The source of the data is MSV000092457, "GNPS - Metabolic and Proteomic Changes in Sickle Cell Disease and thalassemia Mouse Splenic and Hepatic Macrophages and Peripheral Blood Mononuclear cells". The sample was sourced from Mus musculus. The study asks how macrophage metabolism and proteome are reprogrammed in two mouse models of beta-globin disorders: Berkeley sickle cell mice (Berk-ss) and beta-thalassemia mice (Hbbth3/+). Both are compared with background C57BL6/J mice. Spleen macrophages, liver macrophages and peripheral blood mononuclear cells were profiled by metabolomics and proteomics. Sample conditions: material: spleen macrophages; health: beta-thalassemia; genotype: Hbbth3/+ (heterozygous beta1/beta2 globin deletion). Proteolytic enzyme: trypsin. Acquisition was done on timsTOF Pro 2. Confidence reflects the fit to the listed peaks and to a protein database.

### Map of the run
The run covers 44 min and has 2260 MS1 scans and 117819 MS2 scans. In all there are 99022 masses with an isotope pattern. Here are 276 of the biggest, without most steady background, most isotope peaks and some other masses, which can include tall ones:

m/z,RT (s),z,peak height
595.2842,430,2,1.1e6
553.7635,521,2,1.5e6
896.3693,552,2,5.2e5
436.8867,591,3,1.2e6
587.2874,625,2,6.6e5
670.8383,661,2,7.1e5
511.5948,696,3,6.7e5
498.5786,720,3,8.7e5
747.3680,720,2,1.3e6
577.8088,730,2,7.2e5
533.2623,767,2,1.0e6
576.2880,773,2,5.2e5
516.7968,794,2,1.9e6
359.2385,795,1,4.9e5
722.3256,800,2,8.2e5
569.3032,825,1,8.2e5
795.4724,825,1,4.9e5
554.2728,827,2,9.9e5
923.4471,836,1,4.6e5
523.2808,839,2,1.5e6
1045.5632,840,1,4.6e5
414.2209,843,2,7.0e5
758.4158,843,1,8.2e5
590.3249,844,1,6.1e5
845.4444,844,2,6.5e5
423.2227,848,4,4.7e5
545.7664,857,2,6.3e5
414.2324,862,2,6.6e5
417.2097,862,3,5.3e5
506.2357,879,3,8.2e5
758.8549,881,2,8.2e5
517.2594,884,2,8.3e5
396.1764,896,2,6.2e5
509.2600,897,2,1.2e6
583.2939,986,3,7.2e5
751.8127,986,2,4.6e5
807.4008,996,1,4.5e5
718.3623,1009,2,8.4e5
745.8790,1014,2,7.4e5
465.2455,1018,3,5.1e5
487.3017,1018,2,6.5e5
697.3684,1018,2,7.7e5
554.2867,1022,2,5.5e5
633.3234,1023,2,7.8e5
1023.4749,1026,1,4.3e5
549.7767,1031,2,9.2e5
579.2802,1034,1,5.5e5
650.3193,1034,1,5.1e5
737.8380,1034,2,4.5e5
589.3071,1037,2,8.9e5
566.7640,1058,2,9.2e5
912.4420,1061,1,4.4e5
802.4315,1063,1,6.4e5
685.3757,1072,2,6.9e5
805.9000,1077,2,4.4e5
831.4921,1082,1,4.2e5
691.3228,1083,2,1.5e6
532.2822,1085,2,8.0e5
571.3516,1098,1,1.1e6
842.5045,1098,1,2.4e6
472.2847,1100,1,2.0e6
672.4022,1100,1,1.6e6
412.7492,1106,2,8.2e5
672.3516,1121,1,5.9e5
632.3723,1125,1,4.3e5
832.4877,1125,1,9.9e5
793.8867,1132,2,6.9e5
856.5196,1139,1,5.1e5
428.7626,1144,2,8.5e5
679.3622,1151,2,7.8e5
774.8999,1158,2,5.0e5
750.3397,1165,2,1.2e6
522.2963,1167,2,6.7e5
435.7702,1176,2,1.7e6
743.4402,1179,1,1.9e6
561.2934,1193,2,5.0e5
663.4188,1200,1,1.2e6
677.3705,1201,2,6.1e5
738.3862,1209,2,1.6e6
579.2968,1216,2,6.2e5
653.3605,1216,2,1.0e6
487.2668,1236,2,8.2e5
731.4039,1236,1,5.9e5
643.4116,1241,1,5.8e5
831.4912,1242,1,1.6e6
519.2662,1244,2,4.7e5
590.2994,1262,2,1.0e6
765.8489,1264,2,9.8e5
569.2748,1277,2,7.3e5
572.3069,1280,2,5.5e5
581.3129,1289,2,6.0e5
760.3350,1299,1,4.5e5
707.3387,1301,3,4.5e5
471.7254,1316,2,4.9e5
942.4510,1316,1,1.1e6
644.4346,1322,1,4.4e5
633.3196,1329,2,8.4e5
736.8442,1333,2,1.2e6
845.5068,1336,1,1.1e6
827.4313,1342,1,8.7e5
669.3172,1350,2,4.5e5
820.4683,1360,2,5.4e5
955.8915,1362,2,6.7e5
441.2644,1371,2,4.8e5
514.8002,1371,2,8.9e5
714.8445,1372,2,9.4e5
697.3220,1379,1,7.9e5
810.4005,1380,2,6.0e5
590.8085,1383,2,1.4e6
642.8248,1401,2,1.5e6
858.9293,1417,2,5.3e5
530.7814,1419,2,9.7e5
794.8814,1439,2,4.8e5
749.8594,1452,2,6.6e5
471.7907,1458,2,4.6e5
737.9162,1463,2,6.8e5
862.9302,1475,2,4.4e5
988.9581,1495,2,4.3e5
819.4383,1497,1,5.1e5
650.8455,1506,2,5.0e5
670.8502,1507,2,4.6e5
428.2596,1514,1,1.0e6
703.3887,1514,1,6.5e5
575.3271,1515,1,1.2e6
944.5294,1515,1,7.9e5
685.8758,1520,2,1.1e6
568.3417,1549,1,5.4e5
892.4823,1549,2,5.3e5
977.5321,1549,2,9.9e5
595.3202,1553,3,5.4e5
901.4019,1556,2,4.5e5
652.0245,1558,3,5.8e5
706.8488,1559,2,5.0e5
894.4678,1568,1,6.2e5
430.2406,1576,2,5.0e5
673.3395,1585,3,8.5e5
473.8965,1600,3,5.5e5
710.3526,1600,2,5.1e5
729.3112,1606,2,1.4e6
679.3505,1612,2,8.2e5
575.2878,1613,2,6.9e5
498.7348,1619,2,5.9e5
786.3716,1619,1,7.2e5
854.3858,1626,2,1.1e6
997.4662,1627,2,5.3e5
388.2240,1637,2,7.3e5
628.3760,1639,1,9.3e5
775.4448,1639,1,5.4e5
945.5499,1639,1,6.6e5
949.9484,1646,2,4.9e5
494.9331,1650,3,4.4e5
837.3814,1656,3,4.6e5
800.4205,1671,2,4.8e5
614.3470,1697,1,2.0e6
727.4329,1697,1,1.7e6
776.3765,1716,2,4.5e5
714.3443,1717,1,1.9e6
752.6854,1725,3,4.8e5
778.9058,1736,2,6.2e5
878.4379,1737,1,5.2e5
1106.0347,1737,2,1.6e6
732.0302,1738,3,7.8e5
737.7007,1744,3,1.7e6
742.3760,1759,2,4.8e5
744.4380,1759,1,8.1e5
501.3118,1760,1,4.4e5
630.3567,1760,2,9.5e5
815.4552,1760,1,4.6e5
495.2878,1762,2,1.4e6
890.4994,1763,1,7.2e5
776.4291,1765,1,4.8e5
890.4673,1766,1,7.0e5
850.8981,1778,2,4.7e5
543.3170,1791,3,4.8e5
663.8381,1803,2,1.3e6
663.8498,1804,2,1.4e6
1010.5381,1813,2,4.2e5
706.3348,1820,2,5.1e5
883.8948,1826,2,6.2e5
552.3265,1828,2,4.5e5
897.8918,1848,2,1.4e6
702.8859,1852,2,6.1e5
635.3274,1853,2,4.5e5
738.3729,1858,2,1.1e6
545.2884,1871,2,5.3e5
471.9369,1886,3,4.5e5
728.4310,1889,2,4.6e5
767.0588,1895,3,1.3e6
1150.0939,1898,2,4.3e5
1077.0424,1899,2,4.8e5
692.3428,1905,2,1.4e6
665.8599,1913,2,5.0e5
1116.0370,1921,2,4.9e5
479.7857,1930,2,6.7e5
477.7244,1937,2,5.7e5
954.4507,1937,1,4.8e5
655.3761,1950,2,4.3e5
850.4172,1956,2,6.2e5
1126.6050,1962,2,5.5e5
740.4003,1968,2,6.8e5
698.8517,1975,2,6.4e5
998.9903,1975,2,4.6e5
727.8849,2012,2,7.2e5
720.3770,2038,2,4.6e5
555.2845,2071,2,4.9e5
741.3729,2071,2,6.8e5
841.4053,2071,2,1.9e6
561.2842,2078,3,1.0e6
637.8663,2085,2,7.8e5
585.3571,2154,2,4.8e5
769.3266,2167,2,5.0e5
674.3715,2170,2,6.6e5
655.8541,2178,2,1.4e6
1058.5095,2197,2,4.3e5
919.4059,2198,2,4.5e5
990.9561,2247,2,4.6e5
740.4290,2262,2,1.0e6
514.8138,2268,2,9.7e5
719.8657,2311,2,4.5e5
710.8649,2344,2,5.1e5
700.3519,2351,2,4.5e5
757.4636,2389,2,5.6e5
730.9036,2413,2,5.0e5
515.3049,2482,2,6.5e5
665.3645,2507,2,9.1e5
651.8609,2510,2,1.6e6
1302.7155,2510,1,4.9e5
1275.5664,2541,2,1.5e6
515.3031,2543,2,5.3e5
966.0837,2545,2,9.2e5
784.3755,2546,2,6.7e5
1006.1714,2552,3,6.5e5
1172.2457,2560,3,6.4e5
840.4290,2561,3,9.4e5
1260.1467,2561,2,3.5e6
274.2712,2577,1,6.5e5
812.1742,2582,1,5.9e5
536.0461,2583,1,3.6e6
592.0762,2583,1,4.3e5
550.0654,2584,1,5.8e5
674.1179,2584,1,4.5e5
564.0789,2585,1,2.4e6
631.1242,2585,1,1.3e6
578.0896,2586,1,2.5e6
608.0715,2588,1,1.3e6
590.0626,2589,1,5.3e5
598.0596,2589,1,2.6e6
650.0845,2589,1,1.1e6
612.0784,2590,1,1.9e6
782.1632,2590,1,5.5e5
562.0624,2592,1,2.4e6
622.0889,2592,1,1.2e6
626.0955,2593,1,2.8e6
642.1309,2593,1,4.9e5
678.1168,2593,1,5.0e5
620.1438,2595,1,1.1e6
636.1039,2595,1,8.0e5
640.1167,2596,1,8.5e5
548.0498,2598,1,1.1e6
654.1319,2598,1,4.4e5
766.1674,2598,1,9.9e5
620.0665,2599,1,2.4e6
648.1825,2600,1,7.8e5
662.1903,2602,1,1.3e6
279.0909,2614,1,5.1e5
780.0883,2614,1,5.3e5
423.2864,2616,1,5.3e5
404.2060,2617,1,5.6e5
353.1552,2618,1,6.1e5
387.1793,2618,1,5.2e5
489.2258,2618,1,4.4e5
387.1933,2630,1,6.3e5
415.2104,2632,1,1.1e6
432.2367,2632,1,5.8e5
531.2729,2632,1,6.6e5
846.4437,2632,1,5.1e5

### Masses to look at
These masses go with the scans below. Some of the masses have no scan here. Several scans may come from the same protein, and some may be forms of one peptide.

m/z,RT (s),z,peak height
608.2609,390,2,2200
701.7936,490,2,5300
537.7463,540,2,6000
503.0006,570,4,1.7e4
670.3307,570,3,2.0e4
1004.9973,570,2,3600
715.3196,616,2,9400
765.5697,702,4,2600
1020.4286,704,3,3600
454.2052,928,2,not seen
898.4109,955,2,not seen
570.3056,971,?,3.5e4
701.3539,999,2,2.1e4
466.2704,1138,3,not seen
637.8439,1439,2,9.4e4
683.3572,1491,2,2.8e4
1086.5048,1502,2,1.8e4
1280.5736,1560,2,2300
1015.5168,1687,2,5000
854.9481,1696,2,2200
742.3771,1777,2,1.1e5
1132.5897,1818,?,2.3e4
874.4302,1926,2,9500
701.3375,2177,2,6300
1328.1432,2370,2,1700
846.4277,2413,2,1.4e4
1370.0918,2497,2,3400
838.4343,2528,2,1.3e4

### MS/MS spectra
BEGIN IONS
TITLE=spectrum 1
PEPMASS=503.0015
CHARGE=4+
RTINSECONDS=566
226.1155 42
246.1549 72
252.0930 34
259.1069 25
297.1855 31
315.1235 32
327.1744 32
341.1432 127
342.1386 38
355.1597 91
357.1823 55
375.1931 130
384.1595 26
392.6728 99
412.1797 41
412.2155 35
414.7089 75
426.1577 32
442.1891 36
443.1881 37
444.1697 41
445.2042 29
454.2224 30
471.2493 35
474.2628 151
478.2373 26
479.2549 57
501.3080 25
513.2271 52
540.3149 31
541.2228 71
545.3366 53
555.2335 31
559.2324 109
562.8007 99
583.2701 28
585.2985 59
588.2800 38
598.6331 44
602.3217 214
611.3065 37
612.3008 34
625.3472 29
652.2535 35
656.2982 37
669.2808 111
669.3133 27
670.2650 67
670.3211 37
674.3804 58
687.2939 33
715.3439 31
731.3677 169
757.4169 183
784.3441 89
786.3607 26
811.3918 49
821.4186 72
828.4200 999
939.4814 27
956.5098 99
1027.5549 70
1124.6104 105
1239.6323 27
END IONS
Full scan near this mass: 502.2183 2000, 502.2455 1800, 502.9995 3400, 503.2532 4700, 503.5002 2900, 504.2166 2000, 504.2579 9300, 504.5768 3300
Assignment: TPQDAEKDPAKPEQVEAR - 0.99
Ions assigned:
m/z 828.4200: y7
m/z 602.3217: y5
m/z 731.3677: y6
m/z 474.2628: y4
m/z 375.1931: y3
m/z 341.1432: int(PQD)
m/z 1124.6104: y10
m/z 562.8007: y10++
m/z 956.5098: y8
m/z 355.1597: int(PEQ)
m/z 414.7089: y7++
m/z 246.1549: y2
m/z 541.2228: int(PQDAE)
m/z 1027.5549: y9
m/z 585.2985: y5-NH3
m/z 357.1823: y3-H2O
m/z 513.2271: b5
m/z 811.3918: y7-NH3
m/z 226.1155: int(PQ)
m/z 412.1797: int(PQDA)
m/z 444.1697: int(QDAE)
m/z 611.3065: y11-H2O++
m/z 442.1891: b4
m/z 412.2155: int(KDPA)
m/z 612.3008: b17+++
m/z 583.2701: int(PEQVE)
m/z 939.4814: y8-NH3
m/z 669.3133: int(PQDAEK)
m/z 1239.6323: y11

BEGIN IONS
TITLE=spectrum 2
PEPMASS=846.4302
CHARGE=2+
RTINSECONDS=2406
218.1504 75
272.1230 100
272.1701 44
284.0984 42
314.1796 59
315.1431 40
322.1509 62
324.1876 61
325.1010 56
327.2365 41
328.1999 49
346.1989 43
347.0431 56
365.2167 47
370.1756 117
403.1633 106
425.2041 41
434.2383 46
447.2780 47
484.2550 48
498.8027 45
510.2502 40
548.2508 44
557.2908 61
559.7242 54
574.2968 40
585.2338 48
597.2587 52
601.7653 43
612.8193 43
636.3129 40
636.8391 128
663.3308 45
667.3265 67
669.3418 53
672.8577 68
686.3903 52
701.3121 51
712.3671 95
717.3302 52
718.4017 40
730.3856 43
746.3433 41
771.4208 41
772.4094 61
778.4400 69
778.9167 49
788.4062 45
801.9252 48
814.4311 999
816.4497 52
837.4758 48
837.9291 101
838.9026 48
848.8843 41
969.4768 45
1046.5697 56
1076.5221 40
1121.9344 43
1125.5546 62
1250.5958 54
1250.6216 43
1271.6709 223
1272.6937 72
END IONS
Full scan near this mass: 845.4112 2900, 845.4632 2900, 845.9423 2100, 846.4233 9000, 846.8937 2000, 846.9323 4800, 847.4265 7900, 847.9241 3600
Assignment: unassigned

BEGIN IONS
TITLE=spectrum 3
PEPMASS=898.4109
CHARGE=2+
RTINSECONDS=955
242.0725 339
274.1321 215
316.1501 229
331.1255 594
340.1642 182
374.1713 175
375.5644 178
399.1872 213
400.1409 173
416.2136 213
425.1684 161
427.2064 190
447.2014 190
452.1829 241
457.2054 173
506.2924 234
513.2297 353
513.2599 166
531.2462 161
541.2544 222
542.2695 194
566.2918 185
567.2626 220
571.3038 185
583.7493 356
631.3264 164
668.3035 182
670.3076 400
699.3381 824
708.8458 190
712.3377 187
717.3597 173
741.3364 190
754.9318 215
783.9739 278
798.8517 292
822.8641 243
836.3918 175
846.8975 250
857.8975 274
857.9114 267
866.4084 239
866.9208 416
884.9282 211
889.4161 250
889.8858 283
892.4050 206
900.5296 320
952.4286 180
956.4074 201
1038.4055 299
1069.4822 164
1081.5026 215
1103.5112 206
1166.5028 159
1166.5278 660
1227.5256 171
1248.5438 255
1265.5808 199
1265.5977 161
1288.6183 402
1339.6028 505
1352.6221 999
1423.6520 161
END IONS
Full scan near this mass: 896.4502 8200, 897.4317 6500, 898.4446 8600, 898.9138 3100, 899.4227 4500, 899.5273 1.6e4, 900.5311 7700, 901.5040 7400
Assignment: SLDGASVSENHEIYM[+15.9949]K - 0.99
Ions assigned:
m/z 1352.6221: y11
m/z 699.3381: y5
m/z 331.1255: int(SEN)
m/z 1339.6028: b13
m/z 1288.6183: y11-CH4SO
m/z 670.3076: b13++
m/z 513.2297: b6-H2O
m/z 889.8858: precursor-NH3++
m/z 1248.5438: y10-NH3
m/z 889.4161: precursor-H2O++
m/z 866.4084: precursor-CH4SO++
m/z 316.1501: b3
m/z 1265.5808: y10
m/z 712.3377: y12++
m/z 668.3035: y11-NH3++
m/z 836.3918: y6
m/z 457.2054: y3
m/z 531.2462: b6
m/z 1423.6520: y12
m/z 1166.5028: y9

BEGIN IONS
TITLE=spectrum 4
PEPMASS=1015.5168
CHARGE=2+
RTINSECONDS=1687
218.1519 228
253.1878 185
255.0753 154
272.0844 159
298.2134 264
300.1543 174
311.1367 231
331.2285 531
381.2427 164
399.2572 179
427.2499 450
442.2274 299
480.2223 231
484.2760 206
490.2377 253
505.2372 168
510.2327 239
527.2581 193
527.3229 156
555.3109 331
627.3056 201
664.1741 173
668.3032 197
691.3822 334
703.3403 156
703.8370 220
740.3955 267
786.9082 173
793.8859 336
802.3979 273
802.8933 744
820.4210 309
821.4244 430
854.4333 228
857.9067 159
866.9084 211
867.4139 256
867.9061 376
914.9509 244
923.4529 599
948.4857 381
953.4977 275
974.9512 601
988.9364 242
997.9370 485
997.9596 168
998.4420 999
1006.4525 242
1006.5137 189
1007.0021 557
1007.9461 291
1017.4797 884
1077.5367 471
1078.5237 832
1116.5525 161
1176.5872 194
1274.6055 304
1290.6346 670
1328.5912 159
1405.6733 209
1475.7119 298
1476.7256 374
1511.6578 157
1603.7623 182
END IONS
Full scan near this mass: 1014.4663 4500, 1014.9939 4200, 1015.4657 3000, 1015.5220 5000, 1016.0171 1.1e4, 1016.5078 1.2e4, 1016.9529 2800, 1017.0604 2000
Assignment: AILEGAGQNVEQEC[+57.0215]SLLAK - 0.99
Ions assigned:
m/z 1290.6346: y11
m/z 923.4529: y17++
m/z 1007.0021: precursor-NH3++
m/z 331.2285: y3
m/z 1077.5367: y9
m/z 427.2499: b4
m/z 948.4857: y8
m/z 1476.7256: y13 iso1
m/z 793.8859: y15-NH3++
m/z 691.3822: y6
m/z 555.3109: b6
m/z 820.4210: y7
m/z 1475.7119: y13
m/z 953.4977: b10
m/z 802.3979: y15++
m/z 740.3955: b8
m/z 298.2134: b3
m/z 867.4139: y16++ iso1
m/z 914.9509: y17-NH3++
m/z 218.1519: y2
m/z 854.4333: b9
m/z 866.9084: y16++
m/z 484.2760: b5
m/z 1176.5872: y10
m/z 1006.5137: precursor-H2O++
m/z 1603.7623: y15
m/z 399.2572: a4
m/z 300.1543: int(LEG)
m/z 857.9067: y16-H2O++

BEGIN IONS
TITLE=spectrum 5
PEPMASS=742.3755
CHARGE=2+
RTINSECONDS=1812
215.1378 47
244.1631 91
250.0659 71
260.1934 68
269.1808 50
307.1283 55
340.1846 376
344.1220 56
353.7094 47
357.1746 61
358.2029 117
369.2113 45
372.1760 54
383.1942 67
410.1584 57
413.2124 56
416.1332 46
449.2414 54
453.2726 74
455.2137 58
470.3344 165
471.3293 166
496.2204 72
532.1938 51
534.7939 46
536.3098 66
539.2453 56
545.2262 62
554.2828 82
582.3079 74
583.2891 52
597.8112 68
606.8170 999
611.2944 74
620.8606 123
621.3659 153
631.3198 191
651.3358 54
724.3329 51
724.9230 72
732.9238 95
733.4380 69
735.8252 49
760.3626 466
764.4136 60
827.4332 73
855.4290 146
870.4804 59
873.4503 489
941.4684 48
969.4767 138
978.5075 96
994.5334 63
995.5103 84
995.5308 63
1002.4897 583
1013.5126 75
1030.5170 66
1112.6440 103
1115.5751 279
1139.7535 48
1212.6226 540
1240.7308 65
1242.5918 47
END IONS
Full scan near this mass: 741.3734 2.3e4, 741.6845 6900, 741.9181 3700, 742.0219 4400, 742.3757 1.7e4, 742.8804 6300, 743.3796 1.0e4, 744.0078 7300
Assignment: DGVPLEIEC[+57.0215]INPK - 0.99
Ions assigned:
m/z 606.8170: y10++
m/z 1002.4897: y8
m/z 1212.6226: y10
m/z 873.4503: y7
m/z 760.3626: y6
m/z 340.1846: int(PLE)
m/z 1115.5751: y9
m/z 631.3198: y5
m/z 855.4290: y7-H2O
m/z 358.2029: y3
m/z 244.1631: y2
m/z 582.3079: int(PLEIE)
m/z 611.2944: b6
m/z 597.8112: y10-H2O++
m/z 372.1760: y6-NH3++

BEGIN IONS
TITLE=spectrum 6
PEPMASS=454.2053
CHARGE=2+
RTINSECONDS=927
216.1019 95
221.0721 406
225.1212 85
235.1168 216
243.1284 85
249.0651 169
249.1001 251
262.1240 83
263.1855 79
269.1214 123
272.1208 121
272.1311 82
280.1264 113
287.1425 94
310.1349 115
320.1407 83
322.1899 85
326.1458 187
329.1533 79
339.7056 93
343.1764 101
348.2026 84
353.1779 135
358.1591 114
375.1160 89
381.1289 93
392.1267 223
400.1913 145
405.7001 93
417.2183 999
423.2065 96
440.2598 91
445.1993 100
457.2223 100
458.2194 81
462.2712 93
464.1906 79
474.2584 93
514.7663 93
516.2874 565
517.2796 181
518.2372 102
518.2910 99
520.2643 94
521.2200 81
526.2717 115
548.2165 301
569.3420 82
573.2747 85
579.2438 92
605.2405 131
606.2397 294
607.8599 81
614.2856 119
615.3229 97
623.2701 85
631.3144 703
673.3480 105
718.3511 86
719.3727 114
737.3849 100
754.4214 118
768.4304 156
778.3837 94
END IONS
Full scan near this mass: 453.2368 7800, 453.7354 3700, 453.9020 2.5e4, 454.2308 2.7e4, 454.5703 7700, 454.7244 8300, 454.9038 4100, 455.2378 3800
Assignment: [-17.0265]-QHSDPGGAR - 0.85
Ions assigned:
m/z 548.2165: b5
m/z 249.1001: b2
m/z 605.2405: b6
m/z 343.1764: y4-NH3
m/z 445.1993: precursor-H2O++

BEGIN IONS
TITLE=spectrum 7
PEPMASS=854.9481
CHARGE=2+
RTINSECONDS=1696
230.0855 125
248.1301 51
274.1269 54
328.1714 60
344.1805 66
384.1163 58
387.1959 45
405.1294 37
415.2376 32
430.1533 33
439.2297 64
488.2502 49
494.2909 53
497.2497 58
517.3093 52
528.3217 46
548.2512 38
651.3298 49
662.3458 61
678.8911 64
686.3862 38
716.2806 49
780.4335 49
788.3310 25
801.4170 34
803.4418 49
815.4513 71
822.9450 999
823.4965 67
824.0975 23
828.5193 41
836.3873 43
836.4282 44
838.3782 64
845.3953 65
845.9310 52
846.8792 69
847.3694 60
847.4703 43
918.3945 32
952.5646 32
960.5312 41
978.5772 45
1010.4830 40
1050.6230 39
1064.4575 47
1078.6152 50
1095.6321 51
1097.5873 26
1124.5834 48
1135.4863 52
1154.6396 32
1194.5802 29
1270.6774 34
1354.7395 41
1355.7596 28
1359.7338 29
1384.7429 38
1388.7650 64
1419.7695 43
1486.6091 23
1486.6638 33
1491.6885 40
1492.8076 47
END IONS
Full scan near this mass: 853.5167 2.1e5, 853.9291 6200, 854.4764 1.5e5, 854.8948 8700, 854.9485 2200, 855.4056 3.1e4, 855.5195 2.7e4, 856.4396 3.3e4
Assignment: C[+57.0215]LIYTQILRPEM[+15.9949]R - 0.90
Ions assigned:
m/z 822.9450: precursor-CH4SO++
m/z 274.1269: b2
m/z 845.9310: precursor-H2O++
m/z 1095.6321: y9-CH4SO
m/z 651.3298: b5
m/z 387.1959: y3-CH4SO
m/z 548.2512: y4

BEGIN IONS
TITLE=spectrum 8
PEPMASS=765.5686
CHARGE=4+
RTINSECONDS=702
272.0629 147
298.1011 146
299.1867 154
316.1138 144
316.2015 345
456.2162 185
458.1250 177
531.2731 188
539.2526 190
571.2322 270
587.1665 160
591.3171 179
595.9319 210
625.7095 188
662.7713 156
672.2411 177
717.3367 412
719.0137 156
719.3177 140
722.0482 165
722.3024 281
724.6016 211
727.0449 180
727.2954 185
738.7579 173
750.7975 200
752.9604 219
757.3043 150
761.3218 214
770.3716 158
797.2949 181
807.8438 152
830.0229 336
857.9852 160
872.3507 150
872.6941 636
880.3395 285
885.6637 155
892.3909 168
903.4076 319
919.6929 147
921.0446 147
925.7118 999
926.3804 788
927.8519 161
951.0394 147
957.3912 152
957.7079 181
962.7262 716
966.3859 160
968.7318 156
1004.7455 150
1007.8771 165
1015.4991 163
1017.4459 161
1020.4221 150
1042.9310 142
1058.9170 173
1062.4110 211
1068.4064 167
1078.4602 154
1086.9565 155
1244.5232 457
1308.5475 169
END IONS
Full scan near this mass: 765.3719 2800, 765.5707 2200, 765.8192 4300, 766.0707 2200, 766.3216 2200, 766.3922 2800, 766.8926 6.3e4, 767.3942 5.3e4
Assignment: GVQC[+57.0215]EGEEINC[+57.0215]HDKQEENDAGETDPAK - 0.90
Ions assigned:
m/z 925.7118: y24+++
m/z 717.3367: y7
m/z 903.4076: y9
m/z 761.3218: precursor-NH3++++
m/z 531.2731: y5
m/z 892.3909: y16++
m/z 1017.4459: y10
m/z 770.3716: y8-H2O
m/z 957.3912: b16++
m/z 872.3507: y23+++
m/z 1020.4221: y18-H2O++
m/z 298.1011: int(EGE-H2O)
m/z 316.1138: int(EGE)

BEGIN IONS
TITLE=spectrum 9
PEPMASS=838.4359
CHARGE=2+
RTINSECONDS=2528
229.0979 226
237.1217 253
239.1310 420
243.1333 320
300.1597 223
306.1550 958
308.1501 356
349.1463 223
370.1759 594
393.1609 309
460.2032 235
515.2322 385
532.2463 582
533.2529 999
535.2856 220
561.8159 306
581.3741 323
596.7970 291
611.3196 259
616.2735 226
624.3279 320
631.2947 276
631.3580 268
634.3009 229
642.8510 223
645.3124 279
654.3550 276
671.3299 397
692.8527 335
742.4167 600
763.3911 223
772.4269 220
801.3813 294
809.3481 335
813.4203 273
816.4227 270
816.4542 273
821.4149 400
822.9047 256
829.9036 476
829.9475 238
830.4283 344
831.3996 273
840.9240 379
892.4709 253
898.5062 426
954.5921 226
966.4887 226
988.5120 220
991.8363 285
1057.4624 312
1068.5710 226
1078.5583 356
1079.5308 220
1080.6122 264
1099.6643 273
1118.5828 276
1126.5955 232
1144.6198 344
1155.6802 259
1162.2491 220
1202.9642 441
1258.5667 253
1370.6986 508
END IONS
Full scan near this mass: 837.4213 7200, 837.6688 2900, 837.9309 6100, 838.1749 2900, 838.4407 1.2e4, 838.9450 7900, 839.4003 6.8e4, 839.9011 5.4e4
Assignment: C[+39.9949]LIYTQILRPEMR - 0.50
Ions assigned:
m/z 533.2529: b4
m/z 306.1550: y2
m/z 370.1759: b3
m/z 532.2463: y4
m/z 1370.6986: b11
m/z 829.9036: precursor-NH3++
m/z 671.3299: y5-NH3
m/z 515.2322: b4-H2O
m/z 1144.6198: b9
m/z 1126.5955: b9-H2O
m/z 634.3009: b5
m/z 229.0979: a2
m/z 616.2735: b5-H2O
m/z 988.5120: b8

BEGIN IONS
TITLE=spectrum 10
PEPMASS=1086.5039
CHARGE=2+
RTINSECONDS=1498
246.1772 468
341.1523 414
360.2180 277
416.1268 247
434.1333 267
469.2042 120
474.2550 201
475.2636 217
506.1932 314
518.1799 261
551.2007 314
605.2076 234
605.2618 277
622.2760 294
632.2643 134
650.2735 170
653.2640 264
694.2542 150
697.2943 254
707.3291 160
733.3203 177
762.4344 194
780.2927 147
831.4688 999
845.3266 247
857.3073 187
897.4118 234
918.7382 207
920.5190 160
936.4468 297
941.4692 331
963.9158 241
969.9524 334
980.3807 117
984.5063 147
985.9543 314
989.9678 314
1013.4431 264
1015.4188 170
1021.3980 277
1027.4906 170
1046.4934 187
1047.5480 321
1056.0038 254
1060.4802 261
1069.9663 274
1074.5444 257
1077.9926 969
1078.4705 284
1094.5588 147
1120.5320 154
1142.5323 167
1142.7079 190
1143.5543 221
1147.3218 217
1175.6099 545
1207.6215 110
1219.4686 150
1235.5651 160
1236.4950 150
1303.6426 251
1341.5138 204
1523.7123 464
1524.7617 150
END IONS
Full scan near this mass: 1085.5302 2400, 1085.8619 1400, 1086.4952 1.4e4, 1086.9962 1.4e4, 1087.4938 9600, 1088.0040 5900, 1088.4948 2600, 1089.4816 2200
Assignment: QSSM[+15.9949]TVM[+15.9949]EAQESPLFNNVK - 0.90
Ions assigned:
m/z 831.4688: y7
m/z 1077.9926: precursor-NH3++
m/z 1175.6099: y10
m/z 246.1772: y2
m/z 969.9524: y17-H2O++
m/z 1047.5480: y9
m/z 551.2007: b5
m/z 622.2760: a6
m/z 360.2180: y3
m/z 1013.4431: y18-H2O++
m/z 1341.5138: b12
m/z 474.2550: y4
m/z 650.2735: b6
m/z 1236.4950: b11-H2O
m/z 780.2927: b7-NH3
m/z 632.2643: b6-H2O
m/z 980.3807: b9-NH3

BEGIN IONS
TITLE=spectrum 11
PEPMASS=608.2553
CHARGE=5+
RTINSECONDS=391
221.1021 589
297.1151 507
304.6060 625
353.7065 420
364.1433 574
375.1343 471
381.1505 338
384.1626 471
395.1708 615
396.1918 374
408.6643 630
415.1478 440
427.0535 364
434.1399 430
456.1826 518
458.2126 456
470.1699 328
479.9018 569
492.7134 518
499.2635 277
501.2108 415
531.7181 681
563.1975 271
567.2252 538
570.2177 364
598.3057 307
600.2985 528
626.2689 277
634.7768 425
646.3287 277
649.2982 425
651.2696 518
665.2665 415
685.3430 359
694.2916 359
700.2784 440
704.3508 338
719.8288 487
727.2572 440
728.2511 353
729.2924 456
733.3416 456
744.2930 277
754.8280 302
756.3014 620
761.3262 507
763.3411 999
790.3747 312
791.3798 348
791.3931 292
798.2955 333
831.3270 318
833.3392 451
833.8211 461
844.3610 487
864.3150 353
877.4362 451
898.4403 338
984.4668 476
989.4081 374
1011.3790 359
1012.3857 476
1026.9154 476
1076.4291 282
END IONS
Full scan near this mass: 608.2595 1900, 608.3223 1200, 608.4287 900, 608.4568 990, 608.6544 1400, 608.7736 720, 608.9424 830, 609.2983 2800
Assignment: unassigned

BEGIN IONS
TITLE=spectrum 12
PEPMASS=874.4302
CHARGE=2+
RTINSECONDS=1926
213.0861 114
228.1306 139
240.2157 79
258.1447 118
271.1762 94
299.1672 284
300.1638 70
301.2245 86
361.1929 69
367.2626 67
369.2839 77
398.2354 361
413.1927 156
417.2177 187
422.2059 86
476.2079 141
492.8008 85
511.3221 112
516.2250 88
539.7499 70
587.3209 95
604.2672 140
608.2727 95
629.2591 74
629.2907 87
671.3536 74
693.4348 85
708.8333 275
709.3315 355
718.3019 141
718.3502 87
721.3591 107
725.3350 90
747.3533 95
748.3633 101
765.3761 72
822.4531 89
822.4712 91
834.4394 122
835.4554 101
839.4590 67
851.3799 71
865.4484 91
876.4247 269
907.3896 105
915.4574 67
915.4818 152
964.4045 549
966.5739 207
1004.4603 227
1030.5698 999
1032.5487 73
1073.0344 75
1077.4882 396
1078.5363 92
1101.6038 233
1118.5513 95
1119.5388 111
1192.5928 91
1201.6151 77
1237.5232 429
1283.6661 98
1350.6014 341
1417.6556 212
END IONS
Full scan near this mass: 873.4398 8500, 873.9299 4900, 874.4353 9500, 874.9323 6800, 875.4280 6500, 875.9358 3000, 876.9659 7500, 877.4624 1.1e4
Assignment: NLAVLC[+57.0215]LGC[+57.0215]C[+57.0215]GLQNR - 0.99
Ions assigned:
m/z 964.4045: y8
m/z 1237.5232: y10
m/z 1077.4882: y9
m/z 398.2354: b4
m/z 1350.6014: y11
m/z 299.1672: b3
m/z 417.2177: y3
m/z 228.1306: b2
m/z 511.3221: b5
m/z 907.3896: y7
m/z 587.3209: y5
m/z 747.3533: y6
m/z 271.1762: a3
m/z 725.3350: y12++
m/z 671.3536: b6

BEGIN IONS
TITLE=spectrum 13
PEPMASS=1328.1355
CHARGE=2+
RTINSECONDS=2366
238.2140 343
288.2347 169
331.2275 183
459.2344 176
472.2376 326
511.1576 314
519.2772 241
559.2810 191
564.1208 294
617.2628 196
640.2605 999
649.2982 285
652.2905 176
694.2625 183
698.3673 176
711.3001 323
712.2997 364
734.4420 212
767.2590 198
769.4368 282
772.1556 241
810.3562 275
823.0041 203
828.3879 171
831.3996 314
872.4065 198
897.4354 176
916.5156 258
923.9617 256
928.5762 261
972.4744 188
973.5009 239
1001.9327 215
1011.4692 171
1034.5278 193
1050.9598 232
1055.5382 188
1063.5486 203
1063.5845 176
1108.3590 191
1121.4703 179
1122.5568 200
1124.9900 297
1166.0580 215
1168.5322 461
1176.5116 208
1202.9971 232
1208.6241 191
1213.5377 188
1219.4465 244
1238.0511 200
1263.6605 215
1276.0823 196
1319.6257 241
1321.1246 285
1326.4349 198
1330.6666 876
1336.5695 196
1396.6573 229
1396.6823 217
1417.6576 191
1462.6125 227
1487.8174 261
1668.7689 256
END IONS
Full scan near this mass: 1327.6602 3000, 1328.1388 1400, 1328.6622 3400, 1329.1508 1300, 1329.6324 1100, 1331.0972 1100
Assignment: [-17.0265]-QLGDNEAVTQEIVGC[+57.0215]AHLENYALK - 0.90
Ions assigned:
m/z 640.2605: b6
m/z 1168.5322: b11
m/z 711.3001: b7
m/z 810.3562: b8
m/z 1668.7689: b16
m/z 1319.6257: precursor-NH3++
m/z 331.2275: y3
m/z 694.2625: b7-NH3

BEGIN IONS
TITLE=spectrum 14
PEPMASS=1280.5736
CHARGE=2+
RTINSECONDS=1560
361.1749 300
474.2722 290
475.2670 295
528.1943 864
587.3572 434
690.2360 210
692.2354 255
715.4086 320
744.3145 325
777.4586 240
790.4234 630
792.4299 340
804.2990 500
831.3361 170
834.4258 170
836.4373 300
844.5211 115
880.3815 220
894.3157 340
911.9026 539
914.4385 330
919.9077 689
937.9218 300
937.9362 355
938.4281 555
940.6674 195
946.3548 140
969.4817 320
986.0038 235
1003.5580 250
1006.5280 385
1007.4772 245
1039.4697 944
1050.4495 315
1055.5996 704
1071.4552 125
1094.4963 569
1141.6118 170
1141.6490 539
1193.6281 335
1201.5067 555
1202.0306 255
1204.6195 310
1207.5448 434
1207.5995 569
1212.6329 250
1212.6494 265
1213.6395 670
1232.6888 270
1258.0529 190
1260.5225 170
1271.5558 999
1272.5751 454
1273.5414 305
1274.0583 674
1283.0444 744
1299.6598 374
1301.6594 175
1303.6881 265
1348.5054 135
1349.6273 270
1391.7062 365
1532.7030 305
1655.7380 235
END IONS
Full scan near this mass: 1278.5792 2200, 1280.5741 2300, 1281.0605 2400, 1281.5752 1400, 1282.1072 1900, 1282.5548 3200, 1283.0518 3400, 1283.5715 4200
Assignment: DSDQVAQSDGEESPAAEEQLLGER - 0.90
Ions assigned:
m/z 1271.5558: precursor-H2O++
m/z 528.1943: b5-NH3
m/z 587.3572: y5
m/z 1299.6598: y12
m/z 744.3145: b7
m/z 715.4086: y6
m/z 474.2722: y4
m/z 1212.6329: y11
m/z 831.3361: b8
m/z 1348.5054: b13

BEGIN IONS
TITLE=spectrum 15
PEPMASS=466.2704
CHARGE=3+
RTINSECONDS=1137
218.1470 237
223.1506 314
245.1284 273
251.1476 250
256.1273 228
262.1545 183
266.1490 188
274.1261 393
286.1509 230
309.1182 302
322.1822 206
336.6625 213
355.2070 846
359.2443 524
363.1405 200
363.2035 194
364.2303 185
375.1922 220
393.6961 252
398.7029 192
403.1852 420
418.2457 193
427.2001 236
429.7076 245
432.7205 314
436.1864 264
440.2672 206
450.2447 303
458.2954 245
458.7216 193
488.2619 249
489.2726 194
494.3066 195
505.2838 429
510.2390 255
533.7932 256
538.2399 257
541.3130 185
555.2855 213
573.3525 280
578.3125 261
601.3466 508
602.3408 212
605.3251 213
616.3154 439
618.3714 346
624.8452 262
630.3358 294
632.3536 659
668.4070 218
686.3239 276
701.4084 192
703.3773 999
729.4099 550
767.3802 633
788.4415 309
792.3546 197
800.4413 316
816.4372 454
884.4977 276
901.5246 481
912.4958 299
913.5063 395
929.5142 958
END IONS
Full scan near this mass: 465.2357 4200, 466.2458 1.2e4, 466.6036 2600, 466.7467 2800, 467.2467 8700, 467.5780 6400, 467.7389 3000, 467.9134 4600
Assignment: LSRPFQSIIHAK - 0.99
Ions assigned:
m/z 929.5142: b8
m/z 355.2070: y3
m/z 729.4099: b6
m/z 601.3466: b5
m/z 901.5246: a8
m/z 816.4372: b7
m/z 788.4415: a7
m/z 912.4958: b8-NH3
m/z 573.3525: a5
m/z 218.1470: y2
m/z 668.4070: y6
m/z 701.4084: a6

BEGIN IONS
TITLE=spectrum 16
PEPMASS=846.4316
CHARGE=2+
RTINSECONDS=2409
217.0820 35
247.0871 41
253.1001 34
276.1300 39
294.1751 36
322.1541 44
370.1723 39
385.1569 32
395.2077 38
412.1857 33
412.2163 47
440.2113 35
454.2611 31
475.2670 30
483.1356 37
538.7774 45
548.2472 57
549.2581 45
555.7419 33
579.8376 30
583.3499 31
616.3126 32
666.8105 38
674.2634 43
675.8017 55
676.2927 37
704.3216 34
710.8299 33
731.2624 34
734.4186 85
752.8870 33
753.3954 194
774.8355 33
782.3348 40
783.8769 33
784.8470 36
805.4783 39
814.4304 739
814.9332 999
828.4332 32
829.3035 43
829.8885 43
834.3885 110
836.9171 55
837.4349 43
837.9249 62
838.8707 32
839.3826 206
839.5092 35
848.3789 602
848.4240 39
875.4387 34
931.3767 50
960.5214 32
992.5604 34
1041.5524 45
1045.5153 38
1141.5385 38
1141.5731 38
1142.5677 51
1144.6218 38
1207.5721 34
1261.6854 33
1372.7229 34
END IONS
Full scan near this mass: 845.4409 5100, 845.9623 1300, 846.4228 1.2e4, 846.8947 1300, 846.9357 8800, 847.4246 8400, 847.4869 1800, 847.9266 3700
Assignment: not identified

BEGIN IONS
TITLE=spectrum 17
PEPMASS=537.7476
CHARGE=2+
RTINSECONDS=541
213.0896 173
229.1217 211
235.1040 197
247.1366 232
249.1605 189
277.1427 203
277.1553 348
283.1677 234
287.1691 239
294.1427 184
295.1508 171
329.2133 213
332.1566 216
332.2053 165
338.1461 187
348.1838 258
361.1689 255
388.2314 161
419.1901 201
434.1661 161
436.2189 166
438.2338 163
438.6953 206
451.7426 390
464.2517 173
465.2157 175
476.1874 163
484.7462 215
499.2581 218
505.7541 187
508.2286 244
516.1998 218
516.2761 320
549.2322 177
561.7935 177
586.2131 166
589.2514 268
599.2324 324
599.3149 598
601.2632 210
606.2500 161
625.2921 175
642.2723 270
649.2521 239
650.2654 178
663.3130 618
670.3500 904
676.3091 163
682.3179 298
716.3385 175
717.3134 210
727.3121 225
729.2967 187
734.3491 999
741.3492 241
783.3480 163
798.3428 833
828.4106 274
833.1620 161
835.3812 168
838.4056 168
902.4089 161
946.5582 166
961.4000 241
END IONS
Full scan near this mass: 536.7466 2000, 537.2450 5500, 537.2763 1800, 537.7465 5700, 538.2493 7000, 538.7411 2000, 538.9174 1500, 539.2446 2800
Assignment: LYAM[+15.9949]QTGM[+15.9949]K - 0.90
Ions assigned:
m/z 734.3491: y7-CH4SO
m/z 798.3428: y7
m/z 663.3130: y6-CH4SO
m/z 277.1553: b2
m/z 516.2761: y5-CH4SO
m/z 348.1838: b3
m/z 961.4000: y8
m/z 287.1691: y3-CH4SO
m/z 727.3121: y6
m/z 249.1605: a2
m/z 294.1427: y2
m/z 606.2500: b5-NH3

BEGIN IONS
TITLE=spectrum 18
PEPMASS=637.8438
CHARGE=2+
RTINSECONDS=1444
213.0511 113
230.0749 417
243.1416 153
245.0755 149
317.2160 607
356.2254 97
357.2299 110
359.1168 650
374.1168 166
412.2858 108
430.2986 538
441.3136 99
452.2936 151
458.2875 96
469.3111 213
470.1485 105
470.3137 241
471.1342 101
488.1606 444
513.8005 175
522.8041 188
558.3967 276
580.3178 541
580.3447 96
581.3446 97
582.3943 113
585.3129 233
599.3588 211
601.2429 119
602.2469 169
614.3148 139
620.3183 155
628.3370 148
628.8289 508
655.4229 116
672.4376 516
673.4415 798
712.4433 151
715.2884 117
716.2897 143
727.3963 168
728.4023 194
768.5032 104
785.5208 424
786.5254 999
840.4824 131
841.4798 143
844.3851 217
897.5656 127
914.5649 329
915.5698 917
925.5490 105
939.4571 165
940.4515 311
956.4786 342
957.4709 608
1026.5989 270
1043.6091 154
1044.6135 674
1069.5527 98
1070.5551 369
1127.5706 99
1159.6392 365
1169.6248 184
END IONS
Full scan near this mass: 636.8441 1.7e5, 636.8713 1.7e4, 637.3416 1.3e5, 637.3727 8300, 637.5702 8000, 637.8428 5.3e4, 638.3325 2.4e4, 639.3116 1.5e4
Assignment: KGGILADDMGLGK - 0.70
Ions assigned:
m/z 317.2160: y3
m/z 628.8289: precursor-H2O++
m/z 940.4515: b10-H2O
m/z 469.3111: b5
m/z 243.1416: b3
m/z 441.3136: a5
m/z 356.2254: b4

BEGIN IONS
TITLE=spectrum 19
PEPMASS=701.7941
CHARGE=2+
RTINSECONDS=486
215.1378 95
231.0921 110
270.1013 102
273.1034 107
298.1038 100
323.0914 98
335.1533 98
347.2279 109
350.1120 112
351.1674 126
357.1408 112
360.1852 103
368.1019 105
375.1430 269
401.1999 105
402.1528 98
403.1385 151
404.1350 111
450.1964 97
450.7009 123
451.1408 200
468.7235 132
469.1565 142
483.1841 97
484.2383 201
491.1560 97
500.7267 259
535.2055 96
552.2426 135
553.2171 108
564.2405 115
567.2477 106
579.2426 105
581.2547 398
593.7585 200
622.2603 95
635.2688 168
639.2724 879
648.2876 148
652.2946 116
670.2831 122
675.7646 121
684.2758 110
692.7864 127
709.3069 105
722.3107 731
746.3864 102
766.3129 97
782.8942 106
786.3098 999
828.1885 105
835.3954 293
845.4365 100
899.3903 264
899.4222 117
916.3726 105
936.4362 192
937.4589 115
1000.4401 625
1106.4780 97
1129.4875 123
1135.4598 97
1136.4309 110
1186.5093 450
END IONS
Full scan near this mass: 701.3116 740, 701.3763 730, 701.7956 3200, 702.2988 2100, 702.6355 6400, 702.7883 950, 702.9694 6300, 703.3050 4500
Assignment: SEGETIM[+15.9949]SSNM[+15.9949]GK - 0.99
Ions assigned:
m/z 786.3098: y7
m/z 639.2724: y6
m/z 722.3107: y7-CH4SO
m/z 1000.4401: y9
m/z 1186.5093: y11
m/z 835.3954: y8-CH4SO
m/z 899.3903: y8
m/z 500.7267: y9++
m/z 593.7585: y11++
m/z 936.4362: y9-CH4SO
m/z 403.1385: b4
m/z 552.2426: y5
m/z 468.7235: y9-CH4SO++
m/z 692.7864: precursor-H2O++
m/z 351.1674: y3
m/z 1129.4875: y10
m/z 401.1999: int(GETI)
m/z 450.1964: y8++
m/z 1135.4598: b11-CH4SO
m/z 622.2603: y6-NH3

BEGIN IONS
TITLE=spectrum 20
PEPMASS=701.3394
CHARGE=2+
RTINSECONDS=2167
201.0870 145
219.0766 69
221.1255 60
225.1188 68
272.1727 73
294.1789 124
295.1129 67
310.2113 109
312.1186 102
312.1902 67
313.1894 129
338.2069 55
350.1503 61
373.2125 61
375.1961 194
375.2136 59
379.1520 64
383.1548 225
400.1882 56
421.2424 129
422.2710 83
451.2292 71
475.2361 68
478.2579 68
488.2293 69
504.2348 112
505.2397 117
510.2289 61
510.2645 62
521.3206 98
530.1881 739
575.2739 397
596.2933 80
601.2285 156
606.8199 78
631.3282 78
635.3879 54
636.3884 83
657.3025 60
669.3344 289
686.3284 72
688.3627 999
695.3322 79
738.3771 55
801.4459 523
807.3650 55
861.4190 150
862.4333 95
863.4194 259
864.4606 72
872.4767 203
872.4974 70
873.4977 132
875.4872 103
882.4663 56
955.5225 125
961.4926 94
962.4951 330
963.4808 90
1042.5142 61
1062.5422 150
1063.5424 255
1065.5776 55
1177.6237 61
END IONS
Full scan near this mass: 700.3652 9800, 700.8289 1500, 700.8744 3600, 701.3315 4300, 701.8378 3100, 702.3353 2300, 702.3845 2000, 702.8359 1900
Assignment: [-17.0265]-QAEAM[+15.9949]ALLAEAER - 0.99
Ions assigned:
m/z 688.3627: y6
m/z 530.1881: b5
m/z 801.4459: y7
m/z 575.2739: y5
m/z 669.3344: precursor-CH4SO++
m/z 383.1548: b4
m/z 872.4767: y8
m/z 375.1961: y3
m/z 601.2285: b6
m/z 201.0870: int(AE)
m/z 955.5225: y9-CH4SO
m/z 504.2348: y4
m/z 312.1186: b3
m/z 963.4808: b10-CH4SO
m/z 510.2645: y9++

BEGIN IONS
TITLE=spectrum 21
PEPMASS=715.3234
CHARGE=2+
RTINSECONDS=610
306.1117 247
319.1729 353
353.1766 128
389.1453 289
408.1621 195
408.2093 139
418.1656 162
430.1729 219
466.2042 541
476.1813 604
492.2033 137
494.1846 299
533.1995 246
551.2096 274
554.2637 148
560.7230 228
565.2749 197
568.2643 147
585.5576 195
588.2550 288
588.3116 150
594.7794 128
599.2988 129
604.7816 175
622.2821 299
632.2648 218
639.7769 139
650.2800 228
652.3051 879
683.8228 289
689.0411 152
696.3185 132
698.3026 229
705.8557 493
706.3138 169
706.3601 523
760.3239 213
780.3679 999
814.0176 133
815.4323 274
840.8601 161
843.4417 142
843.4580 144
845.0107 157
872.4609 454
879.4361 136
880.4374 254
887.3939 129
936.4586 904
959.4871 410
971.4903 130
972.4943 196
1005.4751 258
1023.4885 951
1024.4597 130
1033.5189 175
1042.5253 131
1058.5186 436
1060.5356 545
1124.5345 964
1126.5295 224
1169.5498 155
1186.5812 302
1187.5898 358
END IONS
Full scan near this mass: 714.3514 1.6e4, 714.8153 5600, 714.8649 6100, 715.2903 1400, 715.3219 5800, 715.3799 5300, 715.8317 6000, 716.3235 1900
Assignment: SAM[+15.9949]TSGVQSVM[+15.9949]GSR - 0.99
Ions assigned:
m/z 780.3679: y7
m/z 1124.5345: y11
m/z 1023.4885: y10
m/z 936.4586: y9
m/z 652.3051: y6
m/z 476.1813: b5-H2O
m/z 1060.5356: y11-CH4SO
m/z 466.2042: y4
m/z 872.4609: y9-CH4SO
m/z 959.4871: y10-CH4SO
m/z 319.1729: y3
m/z 494.1846: b5
m/z 622.2821: a7
m/z 389.1453: b4-H2O
m/z 551.2096: b6
m/z 815.4323: y8-CH4SO
m/z 1005.4751: y10-H2O
m/z 306.1117: b3
m/z 533.1995: b6-H2O
m/z 650.2800: b7
m/z 632.2648: b7-H2O
m/z 760.3239: b8-H2O
m/z 565.2749: y5
m/z 706.3138: precursor-H2O++
m/z 588.3116: y6-CH4SO
m/z 554.2637: y11-NH3++
m/z 879.4361: y8

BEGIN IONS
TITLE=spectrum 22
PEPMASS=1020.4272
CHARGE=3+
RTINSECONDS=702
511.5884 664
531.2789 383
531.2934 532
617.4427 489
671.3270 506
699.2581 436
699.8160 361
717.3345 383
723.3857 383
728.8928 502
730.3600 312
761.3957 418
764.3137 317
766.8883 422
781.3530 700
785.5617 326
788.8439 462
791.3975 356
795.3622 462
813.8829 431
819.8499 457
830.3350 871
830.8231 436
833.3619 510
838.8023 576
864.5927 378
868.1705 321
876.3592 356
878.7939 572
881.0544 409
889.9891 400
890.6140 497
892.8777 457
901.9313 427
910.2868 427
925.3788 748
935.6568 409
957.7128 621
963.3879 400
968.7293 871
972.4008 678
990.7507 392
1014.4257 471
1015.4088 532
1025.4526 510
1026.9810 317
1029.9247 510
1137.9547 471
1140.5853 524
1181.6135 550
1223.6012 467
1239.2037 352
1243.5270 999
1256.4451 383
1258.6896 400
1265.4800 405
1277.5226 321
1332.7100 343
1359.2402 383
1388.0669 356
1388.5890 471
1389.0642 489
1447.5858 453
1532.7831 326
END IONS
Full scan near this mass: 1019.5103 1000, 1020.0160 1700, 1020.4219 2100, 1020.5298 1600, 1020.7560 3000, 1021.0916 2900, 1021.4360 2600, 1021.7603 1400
Assignment: GVQC[+57.0215]EGEEINC[+57.0215]HDKQEENDAGETDPAK - 0.60
Ions assigned:
m/z 1243.5270: y22++
m/z 972.4008: y17++
m/z 1014.4257: precursor-H2O+++
m/z 819.8499: b14-H2O++
m/z 892.8777: b15++
m/z 963.3879: y17-H2O++
m/z 531.2789: y5
m/z 717.3345: y7
m/z 1388.0669: y24++

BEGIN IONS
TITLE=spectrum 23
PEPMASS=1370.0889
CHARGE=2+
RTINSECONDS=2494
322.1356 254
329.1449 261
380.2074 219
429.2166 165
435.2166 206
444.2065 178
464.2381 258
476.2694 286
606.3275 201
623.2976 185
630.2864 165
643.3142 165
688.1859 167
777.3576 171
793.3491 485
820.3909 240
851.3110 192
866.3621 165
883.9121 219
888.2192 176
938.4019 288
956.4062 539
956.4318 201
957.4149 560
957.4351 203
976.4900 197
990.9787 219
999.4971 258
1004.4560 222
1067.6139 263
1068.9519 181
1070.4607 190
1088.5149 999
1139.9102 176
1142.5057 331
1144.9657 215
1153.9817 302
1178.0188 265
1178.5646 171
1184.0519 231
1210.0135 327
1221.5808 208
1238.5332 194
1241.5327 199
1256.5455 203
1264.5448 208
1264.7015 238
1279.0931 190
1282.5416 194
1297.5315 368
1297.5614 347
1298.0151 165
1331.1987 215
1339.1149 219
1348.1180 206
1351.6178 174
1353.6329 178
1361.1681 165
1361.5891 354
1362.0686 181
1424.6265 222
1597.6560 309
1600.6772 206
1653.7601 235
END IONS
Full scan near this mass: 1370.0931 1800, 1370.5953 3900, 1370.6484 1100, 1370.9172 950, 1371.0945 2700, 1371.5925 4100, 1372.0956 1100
Assignment: GTYLGDWYSVNWM[+15.9949]EDSDVEDLTK - 0.90
Ions assigned:
m/z 957.4149: b8 iso1
m/z 956.4062: b8
m/z 793.3491: b7
m/z 1297.5315: y11
m/z 1142.5057: b10
m/z 1597.6560: y13
m/z 938.4019: b8-H2O
m/z 476.2694: y4
m/z 322.1356: b3
m/z 1424.6265: b12-H2O
m/z 435.2166: b4
m/z 1256.5455: b11
m/z 1238.5332: b11-H2O
m/z 1282.5416: y21-NH3++

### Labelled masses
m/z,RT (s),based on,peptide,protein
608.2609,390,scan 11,unlabelled,-
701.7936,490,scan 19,SEGETIM[+15.9949]SSNM[+15.9949]GK,Arcn1
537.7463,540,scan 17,LYAM[+15.9949]QTGM[+15.9949]K,Vta1
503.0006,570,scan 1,TPQDAEKDPAKPEQVEAR,Plin3
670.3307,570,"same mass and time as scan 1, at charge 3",TPQDAEKDPAKPEQVEAR,Plin3
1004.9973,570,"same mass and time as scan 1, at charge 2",TPQDAEKDPAKPEQVEAR,Plin3
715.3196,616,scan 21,SAM[+15.9949]TSGVQSVM[+15.9949]GSR,Plin3
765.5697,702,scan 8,GVQC[+57.0215]EGEEINC[+57.0215]HDKQEENDAGETDPAK,Ncapg
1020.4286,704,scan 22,GVQC[+57.0215]EGEEINC[+57.0215]HDKQEENDAGETDPAK (uncertain),"Ncapg, if the peptide is right"
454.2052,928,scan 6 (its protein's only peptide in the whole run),[-17.0265]-QHSDPGGAR,Cbarp (rests on one peptide)
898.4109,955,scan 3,SLDGASVSENHEIYM[+15.9949]K,Epb41l3
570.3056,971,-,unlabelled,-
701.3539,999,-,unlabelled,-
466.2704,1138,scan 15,LSRPFQSIIHAK,Mapk14
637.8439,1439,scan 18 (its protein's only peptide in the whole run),KGGILADDMGLGK (uncertain),"Ercc6l, if the peptide is right (rests on one peptide)"
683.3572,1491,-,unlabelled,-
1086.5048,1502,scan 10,QSSM[+15.9949]TVM[+15.9949]EAQESPLFNNVK,Vps25
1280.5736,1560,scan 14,DSDQVAQSDGEESPAAEEQLLGER,Sec31a
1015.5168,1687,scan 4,AILEGAGQNVEQEC[+57.0215]SLLAK,Parp14
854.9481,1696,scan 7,C[+57.0215]LIYTQILRPEM[+15.9949]R,Cd38
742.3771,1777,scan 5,DGVPLEIEC[+57.0215]INPK,Cpne2
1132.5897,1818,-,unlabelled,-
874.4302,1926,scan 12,NLAVLC[+57.0215]LGC[+57.0215]C[+57.0215]GLQNR,Ncapg
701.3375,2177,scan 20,[-17.0265]-QAEAM[+15.9949]ALLAEAER,Napa
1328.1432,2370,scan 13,[-17.0265]-QLGDNEAVTQEIVGC[+57.0215]AHLENYALK,Vta1
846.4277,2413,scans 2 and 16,unlabelled,-
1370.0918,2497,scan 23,GTYLGDWYSVNWM[+15.9949]EDSDVEDLTK,Lgmn
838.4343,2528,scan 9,C[+39.9949]LIYTQILRPEMR (uncertain),"Cd38, if the peptide is right"

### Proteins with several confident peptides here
- Scans 1 and 21: 2 peptides of Perilipin-3 (Plin3, Q9DBG5). These scans cover residues 171-184 and 312-329 of its 437 residues.
- Scans 8 and 12: 2 peptides of Non-SMC condensin I complex, subunit G (Ncapg, E9PWG6). These scans cover residues 600-614 and 662-688 of its 1004 residues. Scan 22 may belong here too.
- Scans 13 and 17: 2 peptides of Vacuolar protein sorting-associated protein VTA1 homolog (Vta1, Q9CR26). These scans cover residues 40-48 and 73-96 of its 309 residues.